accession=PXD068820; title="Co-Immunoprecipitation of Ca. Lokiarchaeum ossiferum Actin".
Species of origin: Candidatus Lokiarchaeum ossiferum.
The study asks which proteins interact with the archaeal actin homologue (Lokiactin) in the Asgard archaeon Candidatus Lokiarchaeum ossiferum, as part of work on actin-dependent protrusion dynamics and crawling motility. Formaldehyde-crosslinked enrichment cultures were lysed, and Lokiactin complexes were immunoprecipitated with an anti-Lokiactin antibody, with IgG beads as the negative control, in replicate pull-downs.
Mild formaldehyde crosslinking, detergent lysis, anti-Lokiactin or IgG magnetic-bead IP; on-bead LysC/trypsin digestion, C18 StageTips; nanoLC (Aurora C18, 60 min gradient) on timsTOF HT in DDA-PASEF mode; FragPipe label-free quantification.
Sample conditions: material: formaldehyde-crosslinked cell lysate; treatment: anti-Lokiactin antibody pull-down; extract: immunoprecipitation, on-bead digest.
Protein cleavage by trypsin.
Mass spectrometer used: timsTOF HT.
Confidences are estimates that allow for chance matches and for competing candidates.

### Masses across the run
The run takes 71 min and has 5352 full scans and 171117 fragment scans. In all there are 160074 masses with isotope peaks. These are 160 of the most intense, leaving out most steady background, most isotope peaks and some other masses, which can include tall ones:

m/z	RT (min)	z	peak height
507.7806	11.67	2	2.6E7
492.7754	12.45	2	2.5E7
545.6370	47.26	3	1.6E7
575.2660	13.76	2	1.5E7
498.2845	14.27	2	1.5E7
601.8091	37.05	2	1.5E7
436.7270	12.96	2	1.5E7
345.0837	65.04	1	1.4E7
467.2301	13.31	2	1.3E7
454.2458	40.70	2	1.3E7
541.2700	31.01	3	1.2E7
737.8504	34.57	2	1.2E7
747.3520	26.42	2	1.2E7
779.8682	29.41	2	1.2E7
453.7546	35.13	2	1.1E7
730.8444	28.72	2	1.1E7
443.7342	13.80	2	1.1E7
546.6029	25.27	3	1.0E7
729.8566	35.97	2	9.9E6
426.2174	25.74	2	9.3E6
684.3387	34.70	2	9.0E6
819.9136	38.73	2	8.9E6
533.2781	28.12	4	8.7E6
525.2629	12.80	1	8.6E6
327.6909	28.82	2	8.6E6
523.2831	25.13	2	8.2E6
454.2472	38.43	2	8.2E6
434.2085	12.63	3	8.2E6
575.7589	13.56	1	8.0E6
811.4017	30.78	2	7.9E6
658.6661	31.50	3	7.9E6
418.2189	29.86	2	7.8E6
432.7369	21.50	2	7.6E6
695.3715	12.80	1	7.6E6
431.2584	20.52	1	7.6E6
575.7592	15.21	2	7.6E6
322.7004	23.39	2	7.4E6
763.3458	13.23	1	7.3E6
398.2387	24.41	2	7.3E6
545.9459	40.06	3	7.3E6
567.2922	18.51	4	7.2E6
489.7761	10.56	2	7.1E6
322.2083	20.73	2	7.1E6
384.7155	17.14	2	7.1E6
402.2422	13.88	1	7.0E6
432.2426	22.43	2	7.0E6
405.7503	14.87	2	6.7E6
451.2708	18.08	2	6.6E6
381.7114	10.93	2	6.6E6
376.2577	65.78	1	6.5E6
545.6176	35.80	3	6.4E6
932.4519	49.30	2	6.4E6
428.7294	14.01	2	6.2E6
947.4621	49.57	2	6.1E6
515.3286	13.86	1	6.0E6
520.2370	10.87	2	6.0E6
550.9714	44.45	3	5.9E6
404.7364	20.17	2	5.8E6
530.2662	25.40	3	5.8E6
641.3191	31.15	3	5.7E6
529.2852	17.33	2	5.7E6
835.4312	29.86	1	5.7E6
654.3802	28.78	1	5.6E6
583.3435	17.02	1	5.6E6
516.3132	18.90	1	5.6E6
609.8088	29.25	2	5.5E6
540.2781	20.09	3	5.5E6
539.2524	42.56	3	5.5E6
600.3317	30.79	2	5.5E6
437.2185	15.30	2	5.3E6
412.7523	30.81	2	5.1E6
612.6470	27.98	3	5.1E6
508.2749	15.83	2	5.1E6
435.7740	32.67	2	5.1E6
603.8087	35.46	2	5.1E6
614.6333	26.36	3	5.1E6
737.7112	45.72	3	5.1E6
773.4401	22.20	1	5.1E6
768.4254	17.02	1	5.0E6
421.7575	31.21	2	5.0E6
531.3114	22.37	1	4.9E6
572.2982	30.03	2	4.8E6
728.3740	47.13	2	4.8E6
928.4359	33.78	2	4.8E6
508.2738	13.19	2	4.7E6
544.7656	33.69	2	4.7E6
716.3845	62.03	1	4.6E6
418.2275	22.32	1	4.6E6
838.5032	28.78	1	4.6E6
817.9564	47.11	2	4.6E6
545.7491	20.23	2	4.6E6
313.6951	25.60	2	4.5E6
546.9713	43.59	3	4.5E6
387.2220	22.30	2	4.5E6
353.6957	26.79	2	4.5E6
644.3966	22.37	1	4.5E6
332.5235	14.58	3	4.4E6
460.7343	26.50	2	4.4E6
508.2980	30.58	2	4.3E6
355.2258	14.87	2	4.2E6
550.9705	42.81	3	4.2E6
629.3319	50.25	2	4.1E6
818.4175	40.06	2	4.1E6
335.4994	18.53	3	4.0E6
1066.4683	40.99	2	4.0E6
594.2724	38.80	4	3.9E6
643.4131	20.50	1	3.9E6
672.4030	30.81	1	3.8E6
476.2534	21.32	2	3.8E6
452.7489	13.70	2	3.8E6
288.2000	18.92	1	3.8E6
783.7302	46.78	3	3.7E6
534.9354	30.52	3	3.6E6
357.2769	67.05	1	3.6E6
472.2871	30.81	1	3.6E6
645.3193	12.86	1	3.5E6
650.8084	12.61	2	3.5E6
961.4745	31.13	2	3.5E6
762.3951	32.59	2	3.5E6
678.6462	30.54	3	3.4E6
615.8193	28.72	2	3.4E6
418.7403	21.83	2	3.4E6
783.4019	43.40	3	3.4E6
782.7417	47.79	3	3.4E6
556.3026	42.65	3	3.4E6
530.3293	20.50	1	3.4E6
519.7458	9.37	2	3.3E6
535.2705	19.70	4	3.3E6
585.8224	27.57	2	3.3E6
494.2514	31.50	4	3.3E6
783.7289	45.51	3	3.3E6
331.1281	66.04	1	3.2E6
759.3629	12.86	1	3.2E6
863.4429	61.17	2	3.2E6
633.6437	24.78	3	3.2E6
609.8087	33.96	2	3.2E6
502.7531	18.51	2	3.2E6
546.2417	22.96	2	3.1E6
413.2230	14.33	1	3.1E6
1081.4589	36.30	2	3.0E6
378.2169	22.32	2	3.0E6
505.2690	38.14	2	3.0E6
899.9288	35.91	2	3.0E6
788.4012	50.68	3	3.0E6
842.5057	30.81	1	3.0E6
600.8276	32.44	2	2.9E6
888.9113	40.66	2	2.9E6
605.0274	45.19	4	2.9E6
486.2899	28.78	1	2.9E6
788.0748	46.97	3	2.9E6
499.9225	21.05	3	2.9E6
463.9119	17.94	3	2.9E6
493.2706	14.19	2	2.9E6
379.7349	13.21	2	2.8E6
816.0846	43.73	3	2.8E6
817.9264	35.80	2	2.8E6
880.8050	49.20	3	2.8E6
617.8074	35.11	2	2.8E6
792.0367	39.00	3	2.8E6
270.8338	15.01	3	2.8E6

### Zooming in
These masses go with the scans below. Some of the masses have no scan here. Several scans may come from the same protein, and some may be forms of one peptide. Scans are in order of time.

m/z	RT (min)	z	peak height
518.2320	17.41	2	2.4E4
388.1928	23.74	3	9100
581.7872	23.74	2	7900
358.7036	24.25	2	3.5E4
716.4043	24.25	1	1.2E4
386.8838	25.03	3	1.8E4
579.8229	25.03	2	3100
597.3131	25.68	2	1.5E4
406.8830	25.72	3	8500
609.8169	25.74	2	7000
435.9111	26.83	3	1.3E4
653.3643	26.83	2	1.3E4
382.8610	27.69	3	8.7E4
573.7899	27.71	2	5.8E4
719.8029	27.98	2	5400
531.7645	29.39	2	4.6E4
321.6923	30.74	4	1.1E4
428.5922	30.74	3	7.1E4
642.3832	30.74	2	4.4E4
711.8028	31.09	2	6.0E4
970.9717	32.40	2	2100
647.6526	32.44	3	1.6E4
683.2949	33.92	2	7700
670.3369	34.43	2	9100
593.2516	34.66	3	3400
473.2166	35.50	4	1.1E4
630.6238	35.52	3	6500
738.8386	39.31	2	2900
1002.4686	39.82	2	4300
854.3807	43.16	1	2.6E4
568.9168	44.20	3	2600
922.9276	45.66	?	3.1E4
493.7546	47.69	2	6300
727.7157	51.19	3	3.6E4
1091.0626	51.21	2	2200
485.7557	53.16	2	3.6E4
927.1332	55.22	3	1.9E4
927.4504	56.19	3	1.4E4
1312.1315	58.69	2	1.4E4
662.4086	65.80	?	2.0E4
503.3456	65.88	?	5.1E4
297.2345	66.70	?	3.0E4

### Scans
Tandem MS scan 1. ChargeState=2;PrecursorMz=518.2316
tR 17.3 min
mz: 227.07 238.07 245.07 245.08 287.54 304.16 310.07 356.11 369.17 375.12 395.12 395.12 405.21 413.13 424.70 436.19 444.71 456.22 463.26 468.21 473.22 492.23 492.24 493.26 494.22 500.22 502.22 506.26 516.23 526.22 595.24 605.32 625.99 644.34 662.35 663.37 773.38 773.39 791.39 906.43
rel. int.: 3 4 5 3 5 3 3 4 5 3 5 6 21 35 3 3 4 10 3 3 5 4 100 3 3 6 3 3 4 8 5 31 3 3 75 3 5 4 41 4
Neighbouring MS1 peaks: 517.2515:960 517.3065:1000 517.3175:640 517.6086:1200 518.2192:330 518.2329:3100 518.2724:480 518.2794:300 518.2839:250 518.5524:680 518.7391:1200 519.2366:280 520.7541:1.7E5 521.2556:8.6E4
Shortlist:
#1 EDEGLSTER 0.99
Protein: Crotonobetainyl-CoA reductase (NEF87_003131, A0ABY6HW85)
What each peak is:
304.16	y(2)
405.21	y(3)
492.24	y(4)
605.32	y(5)
662.35	y(6)
791.39	y(7)
906.43	y(8)
245.08	b(2)
644.34	y(6)-H2O
773.38	y(7)-H2O
444.71	y(8)-H2O 2+
227.07	b(2)-H2O
356.11	b(3)-H2O
413.13	b(4)-H2O
526.22	b(5)-H2O

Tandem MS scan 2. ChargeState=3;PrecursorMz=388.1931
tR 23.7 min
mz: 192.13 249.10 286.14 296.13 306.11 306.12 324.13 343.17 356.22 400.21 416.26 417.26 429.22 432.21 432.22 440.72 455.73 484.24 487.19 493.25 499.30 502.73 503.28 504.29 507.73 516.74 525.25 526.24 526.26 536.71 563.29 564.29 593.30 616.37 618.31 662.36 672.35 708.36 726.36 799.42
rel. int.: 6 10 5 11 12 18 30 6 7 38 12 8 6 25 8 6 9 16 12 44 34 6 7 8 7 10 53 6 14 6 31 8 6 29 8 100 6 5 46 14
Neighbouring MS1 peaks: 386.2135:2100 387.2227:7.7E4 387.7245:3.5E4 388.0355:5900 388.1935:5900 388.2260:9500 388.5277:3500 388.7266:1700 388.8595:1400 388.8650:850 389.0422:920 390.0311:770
Shortlist:
#1 LGEHYM[+15.9949]LQR 0.99
Protein: Crotonobetainyl-CoA reductase (NEF87_003131, A0ABY6HW85)
What each peak is:
416.26	y(3)
563.29	y(4)
726.36	y(5)
432.21	y(6) 2+
525.25	y(8) 2+
499.30	y(4)-CH4SO
662.36	y(5)-CH4SO
400.21	y(6)-CH4SO 2+
493.25	y(8)-CH4SO 2+
516.74	y(8)-NH3 2+
306.12	int. GEH-H2O
324.13	int. GEH
487.19	int. GEHY

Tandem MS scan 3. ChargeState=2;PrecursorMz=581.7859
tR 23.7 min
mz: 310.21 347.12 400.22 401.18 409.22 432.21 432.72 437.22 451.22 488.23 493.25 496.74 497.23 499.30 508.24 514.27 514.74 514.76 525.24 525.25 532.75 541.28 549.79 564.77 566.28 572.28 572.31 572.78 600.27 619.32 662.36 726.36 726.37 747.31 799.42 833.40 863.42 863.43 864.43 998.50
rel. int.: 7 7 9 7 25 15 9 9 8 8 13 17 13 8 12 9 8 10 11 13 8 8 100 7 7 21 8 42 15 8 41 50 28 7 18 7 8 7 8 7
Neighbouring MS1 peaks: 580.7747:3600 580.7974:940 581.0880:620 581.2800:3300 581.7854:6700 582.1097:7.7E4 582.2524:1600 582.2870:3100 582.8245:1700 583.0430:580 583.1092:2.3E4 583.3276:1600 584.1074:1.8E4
The same neutral mass as scan 2, in a different charge state and at about the same time. The peaks in common include scan 2's y(5), y(6) 2+ and y(8) 2+.
Shortlist:
#1 LGEHYM[+15.9949]LQR 0.99
Protein: Crotonobetainyl-CoA reductase (NEF87_003131, A0ABY6HW85)
What each peak is:
726.36	y(5)
863.42	y(6)
432.21	y(6) 2+
496.74	y(7) 2+
525.25	y(8) 2+
437.22	b(4)
600.27	b(5)
747.31	b(6)
662.36	y(5)-CH4SO
799.42	y(6)-CH4SO
488.23	y(7)-NH3 2+
572.28	a(5)
549.79	prec-CH4SO 2+
572.78	prec-H2O 2+

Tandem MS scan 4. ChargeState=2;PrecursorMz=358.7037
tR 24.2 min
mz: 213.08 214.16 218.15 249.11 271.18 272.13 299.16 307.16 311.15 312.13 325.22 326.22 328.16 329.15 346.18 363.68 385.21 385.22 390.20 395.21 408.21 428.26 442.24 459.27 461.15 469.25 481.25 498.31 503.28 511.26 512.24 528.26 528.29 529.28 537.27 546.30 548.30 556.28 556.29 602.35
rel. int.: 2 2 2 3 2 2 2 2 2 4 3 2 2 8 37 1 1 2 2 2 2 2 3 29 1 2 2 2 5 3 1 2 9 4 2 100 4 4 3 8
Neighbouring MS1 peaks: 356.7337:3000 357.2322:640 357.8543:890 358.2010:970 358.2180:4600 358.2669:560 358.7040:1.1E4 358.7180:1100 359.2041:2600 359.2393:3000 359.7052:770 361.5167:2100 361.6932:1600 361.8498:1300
Shortlist:
#1 GLSLGNR 0.99
Protein: Crotonobetainyl-CoA reductase (NEF87_003131, A0ABY6HW85)
What each peak is:
346.18	y(3)
459.27	y(4)
546.30	y(5)
428.26	b(5)
272.13	y(2)-NH3
329.15	y(3)-NH3
442.24	y(4)-NH3
528.29	y(5)-H2O
529.28	y(5)-NH3

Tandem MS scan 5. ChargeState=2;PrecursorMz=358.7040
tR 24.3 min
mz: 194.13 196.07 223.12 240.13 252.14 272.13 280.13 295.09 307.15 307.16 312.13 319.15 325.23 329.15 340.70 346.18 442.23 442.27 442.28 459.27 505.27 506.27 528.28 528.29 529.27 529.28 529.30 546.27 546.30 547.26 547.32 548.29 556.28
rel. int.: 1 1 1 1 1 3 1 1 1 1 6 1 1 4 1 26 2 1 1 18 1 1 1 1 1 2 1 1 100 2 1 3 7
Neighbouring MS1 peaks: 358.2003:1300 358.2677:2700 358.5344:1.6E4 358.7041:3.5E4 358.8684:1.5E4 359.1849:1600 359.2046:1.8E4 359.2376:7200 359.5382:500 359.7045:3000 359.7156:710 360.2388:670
The same precursor as scan 4 and at about the same time. Recurring here: scan 4's y(3), y(4) and y(5).
Shortlist:
#1 GLSLGNR 0.95
Protein: Crotonobetainyl-CoA reductase (NEF87_003131, A0ABY6HW85)
What each peak is:
346.18	y(3)
459.27	y(4)
546.30	y(5)
272.13	y(2)-NH3
329.15	y(3)-NH3
442.23	y(4)-NH3
528.29	y(5)-H2O
529.27	y(5)-NH3

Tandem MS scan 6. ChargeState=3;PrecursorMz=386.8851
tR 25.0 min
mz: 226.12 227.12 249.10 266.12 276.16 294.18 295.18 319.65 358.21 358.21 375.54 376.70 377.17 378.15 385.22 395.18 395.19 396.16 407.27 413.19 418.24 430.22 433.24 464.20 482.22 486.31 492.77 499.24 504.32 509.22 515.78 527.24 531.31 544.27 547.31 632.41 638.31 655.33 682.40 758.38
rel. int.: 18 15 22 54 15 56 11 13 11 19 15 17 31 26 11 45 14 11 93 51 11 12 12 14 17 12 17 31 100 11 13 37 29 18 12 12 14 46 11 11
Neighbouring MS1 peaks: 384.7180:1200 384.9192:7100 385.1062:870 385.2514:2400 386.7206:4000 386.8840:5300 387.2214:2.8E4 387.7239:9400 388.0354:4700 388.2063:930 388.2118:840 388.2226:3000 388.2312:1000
Shortlist:
#1 HQFNKPLFK 0.99
Protein: Crotonobetainyl-CoA reductase (NEF87_003131, A0ABY6HW85)
What each peak is:
294.18	y(2)
407.27	y(3)
504.32	y(4)
632.41	y(5)
266.12	b(2)
413.19	b(3)
527.24	b(4)
655.33	b(5)
376.70	b(6) 2+
433.24	b(7) 2+
486.31	y(4)-H2O
249.10	b(2)-NH3
395.18	b(3)-H2O
396.16	b(3)-NH3
509.22	b(4)-H2O
638.31	b(5)-NH3
499.24	a(4)
358.21	int. PLF

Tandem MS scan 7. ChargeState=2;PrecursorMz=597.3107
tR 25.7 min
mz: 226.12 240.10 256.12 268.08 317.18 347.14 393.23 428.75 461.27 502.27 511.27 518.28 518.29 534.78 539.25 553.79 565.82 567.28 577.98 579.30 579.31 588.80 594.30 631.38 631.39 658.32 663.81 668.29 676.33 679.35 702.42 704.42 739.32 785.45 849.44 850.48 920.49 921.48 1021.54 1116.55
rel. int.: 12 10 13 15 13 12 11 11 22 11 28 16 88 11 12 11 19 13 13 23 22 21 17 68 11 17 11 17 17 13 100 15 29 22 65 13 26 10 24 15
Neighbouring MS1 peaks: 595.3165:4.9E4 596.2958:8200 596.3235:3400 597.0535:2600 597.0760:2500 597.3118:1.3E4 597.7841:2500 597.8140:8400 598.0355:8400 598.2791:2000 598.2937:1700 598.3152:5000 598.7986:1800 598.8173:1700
Shortlist:
#1 ATTAM[+15.9949]AIGSNIK 0.99
Protein: Crotonobetainyl-CoA reductase (NEF87_003131, A0ABY6HW85)
What each peak is:
461.27	y(4)
518.29	y(5)
631.38	y(6)
702.42	y(7)
849.44	y(8)
920.49	y(9)
1021.54	y(10)
511.27	y(10) 2+
676.33	b(7)
785.45	y(8)-CH4SO
502.27	y(10)-H2O 2+
658.32	b(7)-H2O
588.80	prec-NH3 2+

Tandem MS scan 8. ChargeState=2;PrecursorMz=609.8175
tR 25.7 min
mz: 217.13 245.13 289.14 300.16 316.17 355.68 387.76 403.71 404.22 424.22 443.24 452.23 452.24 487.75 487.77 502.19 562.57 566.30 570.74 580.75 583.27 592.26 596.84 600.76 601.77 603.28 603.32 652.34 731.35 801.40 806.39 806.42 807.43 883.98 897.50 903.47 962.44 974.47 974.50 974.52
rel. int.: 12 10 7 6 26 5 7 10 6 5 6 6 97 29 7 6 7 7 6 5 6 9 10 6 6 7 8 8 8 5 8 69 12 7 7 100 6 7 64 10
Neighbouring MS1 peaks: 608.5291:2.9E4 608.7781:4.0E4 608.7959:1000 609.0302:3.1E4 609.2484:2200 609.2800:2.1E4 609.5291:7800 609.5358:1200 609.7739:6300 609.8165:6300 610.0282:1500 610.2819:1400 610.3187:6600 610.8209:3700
Shortlist:
#1 MIAPPGEGYKR 0.90
Protein: Crotonobetainyl-CoA reductase (NEF87_003131, A0ABY6HW85)
What each peak is:
652.34	y(5)
806.42	y(7)
403.71	y(7) 2+
903.47	y(8)
452.24	y(8) 2+
974.50	y(9)
487.75	y(9) 2+
245.13	b(2)
316.17	b(3)
443.24	y(8)-H2O 2+
217.13	a(2)

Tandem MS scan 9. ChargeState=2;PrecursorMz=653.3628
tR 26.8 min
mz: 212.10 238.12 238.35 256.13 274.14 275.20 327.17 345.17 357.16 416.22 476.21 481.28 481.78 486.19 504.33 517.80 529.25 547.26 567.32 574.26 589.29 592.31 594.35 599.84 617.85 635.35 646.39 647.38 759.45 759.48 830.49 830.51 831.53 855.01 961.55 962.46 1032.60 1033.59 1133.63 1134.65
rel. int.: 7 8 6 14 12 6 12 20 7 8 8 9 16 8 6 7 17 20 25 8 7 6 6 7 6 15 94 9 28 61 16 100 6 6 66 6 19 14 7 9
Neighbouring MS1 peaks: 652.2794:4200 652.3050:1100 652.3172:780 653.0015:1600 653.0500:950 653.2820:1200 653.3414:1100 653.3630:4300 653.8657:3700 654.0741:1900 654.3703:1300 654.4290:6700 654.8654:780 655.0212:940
Compared with scan 7, this peptide measures about 112.10 Da heavier. Moved by the same mass, divided by the ion's charge: scan 7's y(8) to 961.55 (y(9) here), y(9) to 1032.60 (y(10) here), y(10) to 1133.63 (y(11) here), y(10) 2+ to 567.32 (y(11) 2+ here).
Shortlist:
#1 ATTAMAIGSNIKK 0.99
Protein: Crotonobetainyl-CoA reductase (NEF87_003131, A0ABY6HW85)
What each peak is:
275.20	y(2)
646.39	y(6)
759.48	y(7)
830.51	y(8)
961.55	y(9)
481.28	y(9) 2+
1032.60	y(10)
1133.63	y(11)
567.32	y(11) 2+
617.85	y(12) 2+
274.14	b(3)
476.21	b(5)
547.26	b(6)
256.13	b(3)-H2O
327.17	b(4)-H2O
529.25	b(6)-H2O

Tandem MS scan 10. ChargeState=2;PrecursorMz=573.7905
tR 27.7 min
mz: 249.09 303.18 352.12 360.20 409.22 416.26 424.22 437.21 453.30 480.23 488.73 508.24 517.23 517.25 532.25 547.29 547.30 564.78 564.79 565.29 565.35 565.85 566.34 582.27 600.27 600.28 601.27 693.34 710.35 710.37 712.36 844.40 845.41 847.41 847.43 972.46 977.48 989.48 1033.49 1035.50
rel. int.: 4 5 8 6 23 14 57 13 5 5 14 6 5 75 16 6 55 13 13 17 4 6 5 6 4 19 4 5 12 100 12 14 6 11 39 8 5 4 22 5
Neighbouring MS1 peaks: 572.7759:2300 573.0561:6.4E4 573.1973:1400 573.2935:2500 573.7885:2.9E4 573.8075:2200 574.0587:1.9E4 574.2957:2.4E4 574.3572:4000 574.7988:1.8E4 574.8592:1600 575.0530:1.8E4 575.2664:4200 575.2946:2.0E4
Compared with scan 3, this peptide measures about 15.99 Da lighter. Shared peaks include scan 3's b(4) and b(5). Moved by the same mass, divided by the ion's charge: scan 3's y(5) to 710.37, y(6) to 847.43, y(6) 2+ to 424.22, y(7) 2+ to 488.73, y(8) 2+ to 517.25.
Shortlist:
#1 LGEHYMLQR 0.99
Protein: Crotonobetainyl-CoA reductase (NEF87_003131, A0ABY6HW85)
What each peak is:
303.18	y(2)
416.26	y(3)
547.30	y(4)
710.37	y(5)
847.43	y(6)
424.22	y(6) 2+
488.73	y(7) 2+
1033.49	y(8)
517.25	y(8) 2+
437.21	b(4)
600.28	b(5)
844.40	b(7)
972.46	b(8)
693.34	y(5)-NH3
480.23	y(7)-NH3 2+
508.24	y(8)-H2O 2+
582.27	b(5)-H2O
409.22	a(4)
564.79	prec-H2O 2+
565.29	prec-NH3 2+

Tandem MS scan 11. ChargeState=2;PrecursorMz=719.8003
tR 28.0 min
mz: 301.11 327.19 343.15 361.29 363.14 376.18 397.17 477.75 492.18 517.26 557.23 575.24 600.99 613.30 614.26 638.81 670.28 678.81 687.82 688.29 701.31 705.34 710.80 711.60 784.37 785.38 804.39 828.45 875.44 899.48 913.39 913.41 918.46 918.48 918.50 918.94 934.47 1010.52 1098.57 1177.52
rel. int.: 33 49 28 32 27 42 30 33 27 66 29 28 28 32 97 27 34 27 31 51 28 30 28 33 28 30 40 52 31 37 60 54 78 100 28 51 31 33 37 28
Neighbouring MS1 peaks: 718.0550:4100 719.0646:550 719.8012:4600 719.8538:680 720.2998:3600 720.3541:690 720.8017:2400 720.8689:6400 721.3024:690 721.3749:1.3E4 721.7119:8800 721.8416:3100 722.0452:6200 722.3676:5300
Shortlist:
#1 M[+15.9949]NTYEGIYGSC[+57.0215]K 0.90
Protein: Crotonobetainyl-CoA reductase (NEF87_003131, A0ABY6HW85)
What each peak is:
614.26	y(5)
784.37	y(7)
913.41	y(8)
1177.52	y(10)
363.14	b(3)
710.80	prec-H2O 2+

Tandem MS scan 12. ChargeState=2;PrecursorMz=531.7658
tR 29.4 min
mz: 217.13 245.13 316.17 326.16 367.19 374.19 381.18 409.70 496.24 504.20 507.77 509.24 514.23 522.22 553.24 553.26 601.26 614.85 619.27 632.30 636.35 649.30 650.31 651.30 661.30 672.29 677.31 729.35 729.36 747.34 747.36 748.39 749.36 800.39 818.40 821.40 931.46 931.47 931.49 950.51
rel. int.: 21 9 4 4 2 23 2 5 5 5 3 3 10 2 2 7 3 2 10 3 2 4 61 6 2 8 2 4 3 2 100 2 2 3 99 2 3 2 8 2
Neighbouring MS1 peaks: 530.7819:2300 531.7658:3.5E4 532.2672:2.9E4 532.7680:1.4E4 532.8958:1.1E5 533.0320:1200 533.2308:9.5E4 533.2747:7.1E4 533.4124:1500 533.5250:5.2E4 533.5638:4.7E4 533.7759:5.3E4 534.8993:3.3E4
Against scan 8, this peptide measures about 156.10 Da lighter. Recurring here: that scan's b(2) and b(3). Moved by the same mass, divided by the ion's charge: scan 8's y(5) to 496.24 (y(4) here), y(7) to 650.31 (y(6) here), y(8) to 747.36 (y(7) here), y(8) 2+ to 374.19 (y(7) 2+ here), y(9) to 818.40 (y(8) here).
Shortlist:
#1 MIAPPGEGYK 0.99
Protein: Crotonobetainyl-CoA reductase (NEF87_003131, A0ABY6HW85)
What each peak is:
496.24	y(4)
553.26	y(5)
650.31	y(6)
747.36	y(7)
374.19	y(7) 2+
818.40	y(8)
409.70	y(8) 2+
931.49	y(9)
245.13	b(2)
316.17	b(3)
632.30	y(6)-H2O
800.39	y(8)-H2O
217.13	a(2)
504.20	int. PGEGY
601.26	int. PPGEGY

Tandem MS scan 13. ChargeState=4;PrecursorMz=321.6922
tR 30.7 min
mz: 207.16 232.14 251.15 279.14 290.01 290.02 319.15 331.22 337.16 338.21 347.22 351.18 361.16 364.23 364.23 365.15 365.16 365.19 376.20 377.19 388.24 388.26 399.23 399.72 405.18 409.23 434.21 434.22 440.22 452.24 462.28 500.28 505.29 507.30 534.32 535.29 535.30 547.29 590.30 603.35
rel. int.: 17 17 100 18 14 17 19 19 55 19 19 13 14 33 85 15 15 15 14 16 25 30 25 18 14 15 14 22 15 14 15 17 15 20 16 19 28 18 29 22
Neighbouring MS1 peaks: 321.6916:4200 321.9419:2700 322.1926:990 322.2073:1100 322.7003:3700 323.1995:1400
Shortlist:
#1 LHIPAAHGVGIAK 0.80
Protein: Crotonobetainyl-CoA reductase (NEF87_003131, A0ABY6HW85), if the peptide is right
What each peak is:
388.26	y(4)
251.15	b(2)
364.23	b(3)
603.35	b(6)
399.23	b(8) 2+
337.16	int. AAHG
365.19	int. AHGV
377.19	int. PAAH

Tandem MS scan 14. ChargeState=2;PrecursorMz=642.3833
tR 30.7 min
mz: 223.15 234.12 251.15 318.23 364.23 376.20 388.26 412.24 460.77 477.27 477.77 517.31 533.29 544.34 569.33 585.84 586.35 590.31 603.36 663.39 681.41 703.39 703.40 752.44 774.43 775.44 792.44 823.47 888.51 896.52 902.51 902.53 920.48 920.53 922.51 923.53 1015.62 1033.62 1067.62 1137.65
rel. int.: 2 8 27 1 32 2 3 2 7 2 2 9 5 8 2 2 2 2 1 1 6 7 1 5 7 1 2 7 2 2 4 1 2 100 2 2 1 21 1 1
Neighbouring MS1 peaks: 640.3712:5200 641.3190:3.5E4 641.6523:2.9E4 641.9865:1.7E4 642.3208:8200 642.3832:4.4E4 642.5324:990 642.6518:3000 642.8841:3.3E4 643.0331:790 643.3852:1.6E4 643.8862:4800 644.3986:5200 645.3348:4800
Shortlist:
#1 LHIPAAHGVGIAK 0.99
Protein: Crotonobetainyl-CoA reductase (NEF87_003131, A0ABY6HW85)
What each peak is:
388.26	y(4)
544.34	y(6)
681.41	y(7)
752.44	y(8)
823.47	y(9)
412.24	y(9) 2+
920.53	y(10)
460.77	y(10) 2+
1033.62	y(11)
517.31	y(11) 2+
585.84	y(12) 2+
251.15	b(2)
364.23	b(3)
603.36	b(6)
896.52	b(9)
477.27	b(10) 2+
1137.65	b(12)
569.33	b(12) 2+
223.15	a(2)
533.29	int. PAAHGV
586.35	y(12) 2+ iso1

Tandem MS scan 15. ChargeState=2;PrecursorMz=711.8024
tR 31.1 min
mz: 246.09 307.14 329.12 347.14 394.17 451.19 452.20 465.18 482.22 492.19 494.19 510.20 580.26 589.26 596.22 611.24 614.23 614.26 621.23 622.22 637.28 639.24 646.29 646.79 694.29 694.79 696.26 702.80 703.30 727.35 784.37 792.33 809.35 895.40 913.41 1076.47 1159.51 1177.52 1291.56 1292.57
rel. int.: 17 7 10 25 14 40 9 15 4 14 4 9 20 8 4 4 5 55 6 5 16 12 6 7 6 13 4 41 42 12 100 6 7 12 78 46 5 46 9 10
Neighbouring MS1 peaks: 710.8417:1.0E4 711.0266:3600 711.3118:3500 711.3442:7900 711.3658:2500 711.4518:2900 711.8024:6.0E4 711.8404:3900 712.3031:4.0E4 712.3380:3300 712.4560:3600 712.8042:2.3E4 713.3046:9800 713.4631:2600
Relative to scan 11, this peptide measures about 16.00 Da lighter. Recurring here: scan 11's y(5), y(7), y(8) and y(10). Moved by the same mass: scan 11's b(3) to 347.14.
Shortlist:
#1 MNTYEGIYGSC[+57.0215]K 0.99
Protein: Crotonobetainyl-CoA reductase (NEF87_003131, A0ABY6HW85)
What each peak is:
307.14	y(2)
394.17	y(3)
451.19	y(4)
614.26	y(5)
727.35	y(6)
784.37	y(7)
913.41	y(8)
1076.47	y(9)
1177.52	y(10)
589.26	y(10) 2+
1291.56	y(11)
646.29	y(11) 2+
347.14	b(3)
510.20	b(4)
639.24	b(5)
696.26	b(6)
809.35	b(7)
895.40	y(8)-H2O
1159.51	y(10)-H2O
580.26	y(10)-H2O 2+
637.28	y(11)-H2O 2+
329.12	b(3)-H2O
492.19	b(4)-H2O
621.23	b(5)-H2O
622.22	b(5)-NH3
792.33	b(7)-NH3
611.24	a(5)
702.80	prec-H2O 2+
703.30	prec-NH3 2+
646.79	y(11) 2+ iso1
1292.57	y(11) iso1

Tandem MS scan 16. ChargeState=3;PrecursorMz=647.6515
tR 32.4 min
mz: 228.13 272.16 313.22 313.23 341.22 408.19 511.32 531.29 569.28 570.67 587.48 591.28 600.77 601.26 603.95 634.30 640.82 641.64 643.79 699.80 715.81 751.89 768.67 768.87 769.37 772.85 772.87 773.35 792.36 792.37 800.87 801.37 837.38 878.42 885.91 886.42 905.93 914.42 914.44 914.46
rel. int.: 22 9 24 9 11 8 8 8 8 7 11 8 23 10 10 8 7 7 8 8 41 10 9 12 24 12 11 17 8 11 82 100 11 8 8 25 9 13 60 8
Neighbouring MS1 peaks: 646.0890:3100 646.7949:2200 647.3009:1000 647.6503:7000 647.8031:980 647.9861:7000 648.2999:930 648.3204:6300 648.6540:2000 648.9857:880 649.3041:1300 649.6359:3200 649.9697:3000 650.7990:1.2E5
Shortlist:
#1 IGGIGITEPEHGSDAVNM[+15.9949]K 0.90
Protein: Crotonobetainyl-CoA reductase (NEF87_003131, A0ABY6HW85)
What each peak is:
408.19	y(3)
837.38	y(8)
600.77	y(11) 2+
715.81	y(13) 2+
800.87	y(15) 2+
885.91	y(17) 2+
914.44	y(18) 2+
228.13	b(3)
341.22	b(4)
511.32	b(6)
792.36	y(15)-NH3 2+
905.93	y(18)-NH3 2+
641.64	prec-H2O 3+
272.16	int. GIT
801.37	y(15) 2+ iso1

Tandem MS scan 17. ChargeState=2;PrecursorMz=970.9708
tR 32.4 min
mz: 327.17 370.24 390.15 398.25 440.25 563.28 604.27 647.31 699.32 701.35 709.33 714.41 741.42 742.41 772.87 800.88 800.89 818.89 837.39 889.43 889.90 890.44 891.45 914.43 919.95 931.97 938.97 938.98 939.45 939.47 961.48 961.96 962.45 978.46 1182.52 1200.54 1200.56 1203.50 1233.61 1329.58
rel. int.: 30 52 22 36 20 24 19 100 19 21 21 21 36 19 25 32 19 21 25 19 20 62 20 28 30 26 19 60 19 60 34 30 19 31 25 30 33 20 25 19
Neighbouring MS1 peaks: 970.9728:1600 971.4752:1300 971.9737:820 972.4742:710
Same neutral mass as scan 16, at another charge and at about the same time. The peaks in common include scan 16's y(8), y(15) 2+ and y(18) 2+.
Shortlist:
#1 IGGIGITEPEHGSDAVNM[+15.9949]K 0.90
Protein: Crotonobetainyl-CoA reductase (NEF87_003131, A0ABY6HW85)
What each peak is:
837.39	y(8)
1200.54	y(11)
1329.58	y(12)
800.88	y(15) 2+
914.43	y(18) 2+
398.25	b(5)
741.42	b(8)
1182.52	y(11)-H2O
938.98	prec-CH4SO 2+
961.96	prec-H2O 2+
962.45	prec-NH3 2+

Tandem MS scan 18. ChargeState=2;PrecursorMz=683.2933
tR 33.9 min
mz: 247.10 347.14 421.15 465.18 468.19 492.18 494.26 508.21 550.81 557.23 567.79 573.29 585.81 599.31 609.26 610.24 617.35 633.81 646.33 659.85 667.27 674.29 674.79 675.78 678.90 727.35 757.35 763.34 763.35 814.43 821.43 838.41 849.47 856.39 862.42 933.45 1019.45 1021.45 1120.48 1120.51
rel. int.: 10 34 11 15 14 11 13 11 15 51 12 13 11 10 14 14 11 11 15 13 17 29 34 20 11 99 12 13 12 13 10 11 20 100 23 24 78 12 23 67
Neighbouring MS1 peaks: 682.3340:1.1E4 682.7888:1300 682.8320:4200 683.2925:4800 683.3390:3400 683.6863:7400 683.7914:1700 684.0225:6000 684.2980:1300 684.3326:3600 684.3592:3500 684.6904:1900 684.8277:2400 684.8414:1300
Against scan 15, the neutral mass is about 57.02 Da lighter. Shared peaks include that scan's b(3). Shifted by that mass: that scan's y(5) to 557.23, y(7) to 727.35, y(8) to 856.39, y(9) to 1019.45, y(10) to 1120.51.
Shortlist:
#1 MNTYEGIYGSCK 0.90
Protein: Crotonobetainyl-CoA reductase (NEF87_003131, A0ABY6HW85)
What each peak is:
557.23	y(5)
727.35	y(7)
856.39	y(8)
1019.45	y(9)
1120.51	y(10)
347.14	b(3)
609.26	y(11)-NH3 2+
492.18	b(4)-H2O
674.29	prec-H2O 2+
674.79	prec-NH3 2+

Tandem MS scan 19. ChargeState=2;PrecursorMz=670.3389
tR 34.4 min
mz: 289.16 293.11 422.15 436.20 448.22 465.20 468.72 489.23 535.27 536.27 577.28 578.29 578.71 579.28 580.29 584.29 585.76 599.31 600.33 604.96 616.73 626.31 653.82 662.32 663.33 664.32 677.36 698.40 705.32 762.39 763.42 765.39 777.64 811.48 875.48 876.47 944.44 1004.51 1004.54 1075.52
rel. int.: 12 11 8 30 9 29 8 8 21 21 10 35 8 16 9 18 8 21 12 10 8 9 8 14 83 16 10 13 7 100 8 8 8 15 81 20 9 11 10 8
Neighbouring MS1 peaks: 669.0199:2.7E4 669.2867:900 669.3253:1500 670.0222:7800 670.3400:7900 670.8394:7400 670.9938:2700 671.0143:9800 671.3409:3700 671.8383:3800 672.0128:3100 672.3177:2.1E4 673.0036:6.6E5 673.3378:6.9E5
Shortlist:
#1 ATYEIVQVM[+15.9949]GGR 0.99
Protein: Crotonobetainyl-CoA reductase (NEF87_003131, A0ABY6HW85)
What each peak is:
289.16	y(3)
436.20	y(4)
535.27	y(5)
663.33	y(6)
762.39	y(7)
875.48	y(8)
1004.51	y(9)
584.29	y(10) 2+
465.20	b(4)
578.29	b(5)
677.36	b(6)
811.48	y(8)-CH4SO
626.31	y(11)-NH3 2+
293.11	int. YE

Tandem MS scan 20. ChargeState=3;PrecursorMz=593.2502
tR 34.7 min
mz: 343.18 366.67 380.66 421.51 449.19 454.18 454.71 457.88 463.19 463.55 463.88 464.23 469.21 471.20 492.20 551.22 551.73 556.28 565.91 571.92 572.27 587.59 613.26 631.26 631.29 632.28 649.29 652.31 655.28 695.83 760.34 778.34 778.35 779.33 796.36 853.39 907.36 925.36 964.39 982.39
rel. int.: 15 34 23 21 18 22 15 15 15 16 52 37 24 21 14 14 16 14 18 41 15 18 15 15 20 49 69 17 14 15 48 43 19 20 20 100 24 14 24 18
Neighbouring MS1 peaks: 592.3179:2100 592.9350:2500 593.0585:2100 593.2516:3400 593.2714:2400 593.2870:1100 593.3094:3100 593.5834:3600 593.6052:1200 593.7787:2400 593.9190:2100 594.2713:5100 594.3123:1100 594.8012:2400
Shortlist:
#1 EERDTFM[+15.9949]GFQDVC[+57.0215]K 0.90
Protein: Crotonobetainyl-CoA reductase (NEF87_003131, A0ABY6HW85)
What each peak is:
649.29	y(5)
796.36	y(6)
853.39	y(7)
760.34	y(12) 2+
631.26	b(5)
778.34	b(6)
925.36	b(7)
463.19	b(7) 2+
982.39	b(8)
631.29	y(5)-H2O
632.28	y(5)-NH3
778.35	y(6)-H2O
779.33	y(6)-NH3
492.20	y(8)-NH3 2+
613.26	b(5)-H2O
907.36	b(7)-H2O
454.18	b(7)-H2O 2+
964.39	b(8)-H2O
571.92	prec-CH4SO 3+
587.59	prec-NH3 3+

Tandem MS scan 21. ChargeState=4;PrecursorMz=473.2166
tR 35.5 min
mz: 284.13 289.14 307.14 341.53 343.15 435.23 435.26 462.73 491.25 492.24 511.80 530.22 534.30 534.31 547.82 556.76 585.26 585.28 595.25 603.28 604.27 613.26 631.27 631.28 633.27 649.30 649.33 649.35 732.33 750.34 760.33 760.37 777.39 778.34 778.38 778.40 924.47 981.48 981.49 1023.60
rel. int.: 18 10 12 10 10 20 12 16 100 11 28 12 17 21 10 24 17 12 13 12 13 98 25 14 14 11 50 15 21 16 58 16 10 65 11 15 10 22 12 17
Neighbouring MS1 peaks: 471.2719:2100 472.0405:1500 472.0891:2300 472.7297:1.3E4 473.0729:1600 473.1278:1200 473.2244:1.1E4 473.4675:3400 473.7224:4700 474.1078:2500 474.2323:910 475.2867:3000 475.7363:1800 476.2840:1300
Shortlist:
#1 EERDTFMGFQDVC[+57.0215]KK 0.99
Protein: Crotonobetainyl-CoA reductase (NEF87_003131, A0ABY6HW85)
What each peak is:
435.23	y(3)
534.31	y(4)
649.33	y(5)
777.39	y(6)
924.47	y(7)
462.73	y(7) 2+
981.48	y(8)
491.25	y(8) 2+
556.76	y(9) 2+
530.22	b(4)
631.27	b(5)
778.34	b(6)
760.37	y(6)-NH3
613.26	b(5)-H2O
760.33	b(6)-H2O
750.34	a(6)

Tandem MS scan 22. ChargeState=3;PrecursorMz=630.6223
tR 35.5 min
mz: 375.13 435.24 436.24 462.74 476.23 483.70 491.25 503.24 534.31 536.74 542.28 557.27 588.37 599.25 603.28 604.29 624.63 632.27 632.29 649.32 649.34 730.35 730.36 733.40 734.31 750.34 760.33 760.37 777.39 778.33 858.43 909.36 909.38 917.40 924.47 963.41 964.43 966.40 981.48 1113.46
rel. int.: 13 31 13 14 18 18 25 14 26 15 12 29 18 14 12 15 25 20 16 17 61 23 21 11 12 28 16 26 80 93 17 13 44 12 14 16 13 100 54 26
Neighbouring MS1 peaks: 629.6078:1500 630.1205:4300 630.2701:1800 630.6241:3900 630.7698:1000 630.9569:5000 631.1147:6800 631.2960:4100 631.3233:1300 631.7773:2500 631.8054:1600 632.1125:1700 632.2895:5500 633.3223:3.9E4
The same neutral mass as scan 21, in a different charge state and at about the same time. Recurring here: scan 21's y(3), y(4), y(5), y(6), y(7), y(7) 2+, y(8) and y(8) 2+.
Shortlist:
#1 EERDTFMGFQDVC[+57.0215]KK 0.99
Protein: Crotonobetainyl-CoA reductase (NEF87_003131, A0ABY6HW85)
What each peak is:
435.24	y(3)
534.31	y(4)
649.34	y(5)
777.39	y(6)
924.47	y(7)
462.74	y(7) 2+
981.48	y(8)
491.25	y(8) 2+
778.33	b(6)
909.38	b(7)
966.40	b(8)
483.70	b(8) 2+
1113.46	b(9)
760.37	y(6)-NH3
760.33	b(6)-H2O
624.63	prec-H2O 3+

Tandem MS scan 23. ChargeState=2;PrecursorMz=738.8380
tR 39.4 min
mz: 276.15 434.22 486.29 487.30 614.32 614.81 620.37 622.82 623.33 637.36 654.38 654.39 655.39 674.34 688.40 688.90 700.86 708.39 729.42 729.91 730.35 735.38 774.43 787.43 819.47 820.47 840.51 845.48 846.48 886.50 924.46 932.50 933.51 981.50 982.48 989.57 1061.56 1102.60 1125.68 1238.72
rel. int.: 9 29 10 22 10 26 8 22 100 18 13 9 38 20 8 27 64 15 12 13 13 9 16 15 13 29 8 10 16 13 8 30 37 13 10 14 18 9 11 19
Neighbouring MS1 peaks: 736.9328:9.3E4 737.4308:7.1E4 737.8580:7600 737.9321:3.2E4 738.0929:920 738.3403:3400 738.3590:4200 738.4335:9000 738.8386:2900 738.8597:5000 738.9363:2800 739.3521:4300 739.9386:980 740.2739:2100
Shortlist:
#1 DTFMGFQDVC[+57.0215]KK with an M+1 precursor 0.60
Protein: Crotonobetainyl-CoA reductase (NEF87_003131, A0ABY6HW85), if the peptide is right
What each peak is:
924.46	y(7)
981.50	y(8)

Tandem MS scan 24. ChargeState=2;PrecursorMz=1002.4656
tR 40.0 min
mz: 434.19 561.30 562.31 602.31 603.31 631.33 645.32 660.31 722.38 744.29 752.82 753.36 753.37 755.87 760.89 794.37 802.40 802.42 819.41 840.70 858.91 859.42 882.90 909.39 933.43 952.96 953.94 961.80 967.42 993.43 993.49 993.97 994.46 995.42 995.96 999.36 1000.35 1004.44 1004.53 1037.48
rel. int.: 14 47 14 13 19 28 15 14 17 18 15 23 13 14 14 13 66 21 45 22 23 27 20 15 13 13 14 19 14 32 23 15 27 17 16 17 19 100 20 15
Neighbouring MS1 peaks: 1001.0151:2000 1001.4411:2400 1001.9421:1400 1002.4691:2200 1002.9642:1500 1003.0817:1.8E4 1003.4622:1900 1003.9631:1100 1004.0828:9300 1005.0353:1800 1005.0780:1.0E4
Shortlist:
#1 GETPDPM[+15.9949]DEATLAVSAAQGK 0.60
Protein: Crotonobetainyl-CoA reductase (NEF87_003131, A0ABY6HW85), if the peptide is right
What each peak is:
561.30	y(6)
858.91	y(17) 2+
744.29	b(7)

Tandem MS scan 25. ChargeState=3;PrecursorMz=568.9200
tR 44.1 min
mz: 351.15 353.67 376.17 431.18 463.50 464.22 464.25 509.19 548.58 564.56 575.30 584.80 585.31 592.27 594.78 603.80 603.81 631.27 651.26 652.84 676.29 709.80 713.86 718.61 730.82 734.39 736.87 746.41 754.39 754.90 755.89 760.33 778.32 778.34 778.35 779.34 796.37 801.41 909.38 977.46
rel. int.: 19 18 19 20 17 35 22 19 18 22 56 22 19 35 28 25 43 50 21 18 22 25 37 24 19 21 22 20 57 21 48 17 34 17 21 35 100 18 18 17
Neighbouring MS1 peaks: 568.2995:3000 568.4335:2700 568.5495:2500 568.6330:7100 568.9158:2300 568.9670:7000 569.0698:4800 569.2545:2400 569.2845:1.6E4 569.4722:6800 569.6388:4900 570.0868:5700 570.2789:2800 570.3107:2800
Against scan 21, this peptide measures about 185.10 Da lighter. Shared peaks include scan 21's b(5) and b(6). Shifted by that mass: scan 21's y(5) to 464.22 (y(4) here), y(8) to 796.37 (y(7) here).
Shortlist:
#1 EERDTFMGFQDVCK 0.90
Protein: Crotonobetainyl-CoA reductase (NEF87_003131, A0ABY6HW85)
What each peak is:
464.22	y(4)
796.37	y(7)
631.27	b(5)
778.34	b(6)
909.38	b(7)
778.35	y(7)-H2O
779.34	y(7)-NH3
760.33	b(6)-H2O

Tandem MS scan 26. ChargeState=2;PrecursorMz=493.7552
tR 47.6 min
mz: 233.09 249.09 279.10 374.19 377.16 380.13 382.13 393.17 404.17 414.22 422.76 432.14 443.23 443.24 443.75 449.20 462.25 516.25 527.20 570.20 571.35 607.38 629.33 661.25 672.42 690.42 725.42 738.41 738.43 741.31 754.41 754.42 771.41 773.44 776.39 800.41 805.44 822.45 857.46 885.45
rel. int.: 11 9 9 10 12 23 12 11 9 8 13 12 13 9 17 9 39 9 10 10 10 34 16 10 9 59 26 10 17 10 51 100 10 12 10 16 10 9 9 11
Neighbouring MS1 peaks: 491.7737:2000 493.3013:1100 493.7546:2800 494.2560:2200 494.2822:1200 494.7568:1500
Shortlist:
#1 TMM[+15.9949]LSLFK 0.80
#2 TM[+15.9949]MLSLFK 0.05
Protein: Crotonobetainyl-CoA reductase (NEF87_003131, A0ABY6HW85)
What each peak is (top candidate):
607.38	y(5)
754.42	y(6)
885.45	y(7)
443.23	y(7) 2+
233.09	b(2)
380.13	b(3)
690.42	y(6)-CH4SO
629.33	b(6)-CH4SO

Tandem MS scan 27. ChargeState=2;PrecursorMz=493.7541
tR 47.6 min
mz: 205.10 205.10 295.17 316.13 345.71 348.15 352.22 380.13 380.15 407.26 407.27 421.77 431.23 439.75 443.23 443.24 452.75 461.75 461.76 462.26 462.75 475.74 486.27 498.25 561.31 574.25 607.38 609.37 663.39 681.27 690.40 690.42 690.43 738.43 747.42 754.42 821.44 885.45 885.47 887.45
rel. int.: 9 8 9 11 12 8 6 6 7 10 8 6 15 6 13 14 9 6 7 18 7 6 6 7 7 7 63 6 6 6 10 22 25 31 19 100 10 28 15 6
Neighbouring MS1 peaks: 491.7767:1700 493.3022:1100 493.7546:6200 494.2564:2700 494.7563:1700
Shortlist:
#1 TMM[+15.9949]LSLFK 0.85
#2 TM[+15.9949]MLSLFK 0.05
Protein: Crotonobetainyl-CoA reductase (NEF87_003131, A0ABY6HW85)
What each peak is (top candidate):
407.26	y(3)
607.38	y(5)
754.42	y(6)
885.45	y(7)
443.23	y(7) 2+
380.13	b(3)
690.42	y(6)-CH4SO
316.13	b(3)-CH4SO
205.10	a(2)
461.75	prec-CH4SO 2+

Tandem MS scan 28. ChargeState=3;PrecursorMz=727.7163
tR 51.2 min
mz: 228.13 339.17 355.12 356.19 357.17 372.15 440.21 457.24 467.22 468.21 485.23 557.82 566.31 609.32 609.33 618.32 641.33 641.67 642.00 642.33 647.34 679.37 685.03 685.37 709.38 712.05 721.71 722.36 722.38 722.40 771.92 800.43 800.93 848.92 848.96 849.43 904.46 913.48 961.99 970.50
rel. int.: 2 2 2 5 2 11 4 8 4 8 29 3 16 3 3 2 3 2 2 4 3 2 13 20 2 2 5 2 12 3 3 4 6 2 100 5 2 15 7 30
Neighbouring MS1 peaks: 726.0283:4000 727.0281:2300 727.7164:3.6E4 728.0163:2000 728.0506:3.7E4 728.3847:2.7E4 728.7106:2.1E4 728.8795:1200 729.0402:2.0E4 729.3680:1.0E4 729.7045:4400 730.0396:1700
Shortlist:
#1 GAINEPGSNNIINRLENLSR 0.90
Protein: Crotonobetainyl-CoA reductase (NEF87_003131, A0ABY6HW85)
What each peak is:
618.32	y(5)
557.82	y(9) 2+
771.92	y(13) 2+
800.43	y(14) 2+
848.96	y(15) 2+
913.48	y(16) 2+
970.50	y(17) 2+
647.34	y(17) 3+
685.03	y(18) 3+
356.19	b(4)
485.23	b(5)
961.99	y(17)-NH3 2+
339.17	b(4)-NH3
467.22	b(5)-H2O
468.21	b(5)-NH3
457.24	a(5)
721.71	prec-H2O 3+
228.13	int. IN
685.37	y(18) 3+ iso1
800.93	y(14) 2+ iso1

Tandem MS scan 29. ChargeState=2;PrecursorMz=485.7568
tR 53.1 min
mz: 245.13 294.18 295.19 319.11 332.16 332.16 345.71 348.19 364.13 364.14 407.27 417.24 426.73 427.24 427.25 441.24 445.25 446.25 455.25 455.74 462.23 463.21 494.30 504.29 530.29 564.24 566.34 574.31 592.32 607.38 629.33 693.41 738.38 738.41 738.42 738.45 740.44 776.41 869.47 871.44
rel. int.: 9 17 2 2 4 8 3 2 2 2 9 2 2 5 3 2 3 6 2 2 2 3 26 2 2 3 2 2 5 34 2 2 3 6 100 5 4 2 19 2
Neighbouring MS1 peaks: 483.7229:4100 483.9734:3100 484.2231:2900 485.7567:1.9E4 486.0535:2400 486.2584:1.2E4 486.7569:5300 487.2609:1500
Relative to scan 27, the neutral mass is about 15.99 Da lighter. Recurring here: scan 27's y(3) and y(5). Moved by the same mass: that scan's b(3) to 364.13, y(6) to 738.42, y(7) to 869.47.
Shortlist:
#1 TMMLSLFK 0.99
Protein: Crotonobetainyl-CoA reductase (NEF87_003131, A0ABY6HW85)
What each peak is:
294.18	y(2)
407.27	y(3)
494.30	y(4)
607.38	y(5)
738.42	y(6)
869.47	y(7)
364.13	b(3)
295.19	y(5)-H2O 2+
426.73	y(7)-NH3 2+
332.16	int. MLS
348.19	int. SLF
445.25	int. MLSL
463.21	int. MMLS

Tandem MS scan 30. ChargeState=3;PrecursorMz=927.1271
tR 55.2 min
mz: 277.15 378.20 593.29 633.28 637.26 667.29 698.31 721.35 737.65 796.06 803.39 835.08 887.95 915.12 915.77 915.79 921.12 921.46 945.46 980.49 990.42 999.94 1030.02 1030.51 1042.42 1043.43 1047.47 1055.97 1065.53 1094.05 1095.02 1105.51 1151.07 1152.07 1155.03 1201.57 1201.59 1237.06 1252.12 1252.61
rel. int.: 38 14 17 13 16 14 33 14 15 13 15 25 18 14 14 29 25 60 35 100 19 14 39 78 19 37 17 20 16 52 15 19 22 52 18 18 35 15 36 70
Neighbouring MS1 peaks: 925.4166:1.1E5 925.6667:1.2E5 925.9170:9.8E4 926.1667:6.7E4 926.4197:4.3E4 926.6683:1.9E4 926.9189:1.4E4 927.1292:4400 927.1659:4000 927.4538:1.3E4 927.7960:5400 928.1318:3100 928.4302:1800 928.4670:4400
Shortlist:
#1 IYTTNGAVADYFSTYGVLDVSNPRR 0.90
Protein: Crotonobetainyl-CoA reductase (NEF87_003131, A0ABY6HW85)
What each peak is:
980.49	y(17) 2+
1030.02	y(18) 2+
1065.53	y(19) 2+
1094.05	y(20) 2+
1151.07	y(21) 2+
1201.59	y(22) 2+
1252.12	y(23) 2+
835.08	y(23) 3+
277.15	b(2)
593.29	b(5)
721.35	b(7)
633.28	b(6)-NH3
803.39	b(8)-NH3
921.12	prec-H2O 3+
921.46	prec-NH3 3+
1030.51	y(18) 2+ iso1

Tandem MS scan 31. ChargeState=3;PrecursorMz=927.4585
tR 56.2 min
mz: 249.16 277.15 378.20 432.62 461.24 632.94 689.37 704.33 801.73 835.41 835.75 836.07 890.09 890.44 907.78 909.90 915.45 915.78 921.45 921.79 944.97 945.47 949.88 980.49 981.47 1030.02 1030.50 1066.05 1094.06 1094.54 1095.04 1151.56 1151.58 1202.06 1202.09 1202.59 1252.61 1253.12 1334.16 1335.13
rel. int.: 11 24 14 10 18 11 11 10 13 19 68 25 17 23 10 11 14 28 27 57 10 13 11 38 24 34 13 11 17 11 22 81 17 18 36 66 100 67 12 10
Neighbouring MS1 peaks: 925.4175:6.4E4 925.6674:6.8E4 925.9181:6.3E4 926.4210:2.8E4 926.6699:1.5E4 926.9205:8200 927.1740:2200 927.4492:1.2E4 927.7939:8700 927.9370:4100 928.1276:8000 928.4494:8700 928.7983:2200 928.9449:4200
Relative to scan 30, the neutral mass is about 0.99 Da heavier. The peaks in common include that scan's b(2), y(17) 2+, y(18) 2+ and y(20) 2+. Shifted by that mass, divided by the ion's charge: that scan's y(21) 2+ to 1151.56, y(22) 2+ to 1202.09, y(23) 2+ to 1252.61, y(23) 3+ to 835.41.
Shortlist:
#1 IYTTN[+0.9840]GAVADYFSTYGVLDVSNPRR 0.80
Protein: Crotonobetainyl-CoA reductase (NEF87_003131, A0ABY6HW85), if the peptide is right
What each peak is:
944.97	y(16) 2+
980.49	y(17) 2+
1030.02	y(18) 2+
1094.06	y(20) 2+
1151.56	y(21) 2+
1202.09	y(22) 2+
801.73	y(22) 3+
1252.61	y(23) 2+
835.41	y(23) 3+
1334.16	y(24) 2+
277.15	b(2)
378.20	b(3)
461.24	b(4)-H2O
704.33	b(7)-H2O
249.16	a(2)
921.45	prec-H2O 3+
921.79	prec-NH3 3+
945.47	y(16) 2+ iso1
1202.59	y(22) 2+ iso1

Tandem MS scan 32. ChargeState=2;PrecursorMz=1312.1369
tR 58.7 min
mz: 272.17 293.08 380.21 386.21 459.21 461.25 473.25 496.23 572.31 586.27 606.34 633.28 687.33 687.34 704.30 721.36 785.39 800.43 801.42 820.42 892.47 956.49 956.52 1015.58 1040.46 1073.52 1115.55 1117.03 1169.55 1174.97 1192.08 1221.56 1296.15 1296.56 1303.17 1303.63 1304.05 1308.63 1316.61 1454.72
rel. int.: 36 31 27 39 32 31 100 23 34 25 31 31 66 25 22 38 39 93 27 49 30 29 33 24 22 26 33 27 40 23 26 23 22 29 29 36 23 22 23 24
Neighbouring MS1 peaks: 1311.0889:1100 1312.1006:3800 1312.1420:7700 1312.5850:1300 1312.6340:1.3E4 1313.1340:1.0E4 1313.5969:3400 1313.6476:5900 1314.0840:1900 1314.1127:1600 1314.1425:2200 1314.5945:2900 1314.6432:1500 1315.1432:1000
Shortlist:
#1 IYTTNGAVADYFSTYGVLDVSNPR 0.90
Protein: Crotonobetainyl-CoA reductase (NEF87_003131, A0ABY6HW85)
What each peak is:
272.17	y(2)
386.21	y(3)
473.25	y(4)
572.31	y(5)
687.34	y(6)
800.43	y(7)
956.52	y(9)
1454.72	y(13)
721.36	b(7)
820.42	b(8)
1169.55	b(11)
1316.61	b(12)
633.28	b(6)-NH3
1303.63	prec-NH3 2+

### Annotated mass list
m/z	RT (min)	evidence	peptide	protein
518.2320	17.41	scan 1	EDEGLSTER	Crotonobetainyl-CoA reductase (A0ABY6HW85)
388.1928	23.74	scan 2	LGEHYM[+15.9949]LQR	Crotonobetainyl-CoA reductase (A0ABY6HW85)
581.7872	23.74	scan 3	LGEHYM[+15.9949]LQR	Crotonobetainyl-CoA reductase (A0ABY6HW85)
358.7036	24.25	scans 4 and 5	GLSLGNR	Crotonobetainyl-CoA reductase (A0ABY6HW85)
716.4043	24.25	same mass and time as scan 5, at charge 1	GLSLGNR	Crotonobetainyl-CoA reductase (A0ABY6HW85)
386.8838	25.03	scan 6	HQFNKPLFK	Crotonobetainyl-CoA reductase (A0ABY6HW85)
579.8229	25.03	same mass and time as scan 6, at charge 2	HQFNKPLFK	Crotonobetainyl-CoA reductase (A0ABY6HW85)
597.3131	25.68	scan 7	ATTAM[+15.9949]AIGSNIK	Crotonobetainyl-CoA reductase (A0ABY6HW85)
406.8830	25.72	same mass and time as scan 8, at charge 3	MIAPPGEGYKR	Crotonobetainyl-CoA reductase (A0ABY6HW85)
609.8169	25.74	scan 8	MIAPPGEGYKR	Crotonobetainyl-CoA reductase (A0ABY6HW85)
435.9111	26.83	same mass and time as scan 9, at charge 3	ATTAMAIGSNIKK	Crotonobetainyl-CoA reductase (A0ABY6HW85)
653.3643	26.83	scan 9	ATTAMAIGSNIKK	Crotonobetainyl-CoA reductase (A0ABY6HW85)
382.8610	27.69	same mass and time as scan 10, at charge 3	LGEHYMLQR	Crotonobetainyl-CoA reductase (A0ABY6HW85)
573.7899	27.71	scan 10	LGEHYMLQR	Crotonobetainyl-CoA reductase (A0ABY6HW85)
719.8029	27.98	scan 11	M[+15.9949]NTYEGIYGSC[+57.0215]K	Crotonobetainyl-CoA reductase (A0ABY6HW85)
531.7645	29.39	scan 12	MIAPPGEGYK	Crotonobetainyl-CoA reductase (A0ABY6HW85)
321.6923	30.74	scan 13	LHIPAAHGVGIAK (uncertain)	Crotonobetainyl-CoA reductase (A0ABY6HW85), if the peptide is right
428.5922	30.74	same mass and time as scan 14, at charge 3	LHIPAAHGVGIAK	Crotonobetainyl-CoA reductase (A0ABY6HW85)
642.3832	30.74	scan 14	LHIPAAHGVGIAK	Crotonobetainyl-CoA reductase (A0ABY6HW85)
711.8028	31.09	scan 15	MNTYEGIYGSC[+57.0215]K	Crotonobetainyl-CoA reductase (A0ABY6HW85)
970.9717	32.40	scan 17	IGGIGITEPEHGSDAVNM[+15.9949]K	Crotonobetainyl-CoA reductase (A0ABY6HW85)
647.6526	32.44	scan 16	IGGIGITEPEHGSDAVNM[+15.9949]K	Crotonobetainyl-CoA reductase (A0ABY6HW85)
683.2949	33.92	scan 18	MNTYEGIYGSCK	Crotonobetainyl-CoA reductase (A0ABY6HW85)
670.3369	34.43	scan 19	ATYEIVQVM[+15.9949]GGR	Crotonobetainyl-CoA reductase (A0ABY6HW85)
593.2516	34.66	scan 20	EERDTFM[+15.9949]GFQDVC[+57.0215]K	Crotonobetainyl-CoA reductase (A0ABY6HW85)
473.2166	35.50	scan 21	EERDTFMGFQDVC[+57.0215]KK	Crotonobetainyl-CoA reductase (A0ABY6HW85)
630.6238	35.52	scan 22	EERDTFMGFQDVC[+57.0215]KK	Crotonobetainyl-CoA reductase (A0ABY6HW85)
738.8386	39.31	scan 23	DTFMGFQDVC[+57.0215]KK with an M+1 precursor (uncertain)	Crotonobetainyl-CoA reductase (A0ABY6HW85), if the peptide is right
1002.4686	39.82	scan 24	GETPDPM[+15.9949]DEATLAVSAAQGK (uncertain)	Crotonobetainyl-CoA reductase (A0ABY6HW85), if the peptide is right
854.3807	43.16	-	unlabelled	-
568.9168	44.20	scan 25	EERDTFMGFQDVCK	Crotonobetainyl-CoA reductase (A0ABY6HW85)
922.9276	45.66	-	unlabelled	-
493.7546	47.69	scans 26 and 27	TMM[+15.9949]LSLFK (site uncertain)	Crotonobetainyl-CoA reductase (A0ABY6HW85)
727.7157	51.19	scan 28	GAINEPGSNNIINRLENLSR	Crotonobetainyl-CoA reductase (A0ABY6HW85)
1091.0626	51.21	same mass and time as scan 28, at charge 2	GAINEPGSNNIINRLENLSR	Crotonobetainyl-CoA reductase (A0ABY6HW85)
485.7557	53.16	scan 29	TMMLSLFK	Crotonobetainyl-CoA reductase (A0ABY6HW85)
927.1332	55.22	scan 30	IYTTNGAVADYFSTYGVLDVSNPRR	Crotonobetainyl-CoA reductase (A0ABY6HW85)
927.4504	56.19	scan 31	IYTTN[+0.9840]GAVADYFSTYGVLDVSNPRR (uncertain)	Crotonobetainyl-CoA reductase (A0ABY6HW85), if the peptide is right
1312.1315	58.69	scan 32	IYTTNGAVADYFSTYGVLDVSNPR	Crotonobetainyl-CoA reductase (A0ABY6HW85)
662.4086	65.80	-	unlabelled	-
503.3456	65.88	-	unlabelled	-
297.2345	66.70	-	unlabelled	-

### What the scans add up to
- Scans 1, 2, 3, 4, 5, 6, 7, 8, 9, 10, 11, 12, 14, 15, 16, 17, 18, 19, 20, 21, 22, 25, 26, 27, 28, 29, 30 and 32: 18 peptides of Crotonobetainyl-CoA reductase (NEF87_003131, A0ABY6HW85). These scans cover residues 22-28, 43-57, 74-94, 148-166, 184-216, 218-239, 252-262, 297-305, 374-405 and 427-439 of its 521 residues. Scans 13, 23, 24 and 31 may belong here too.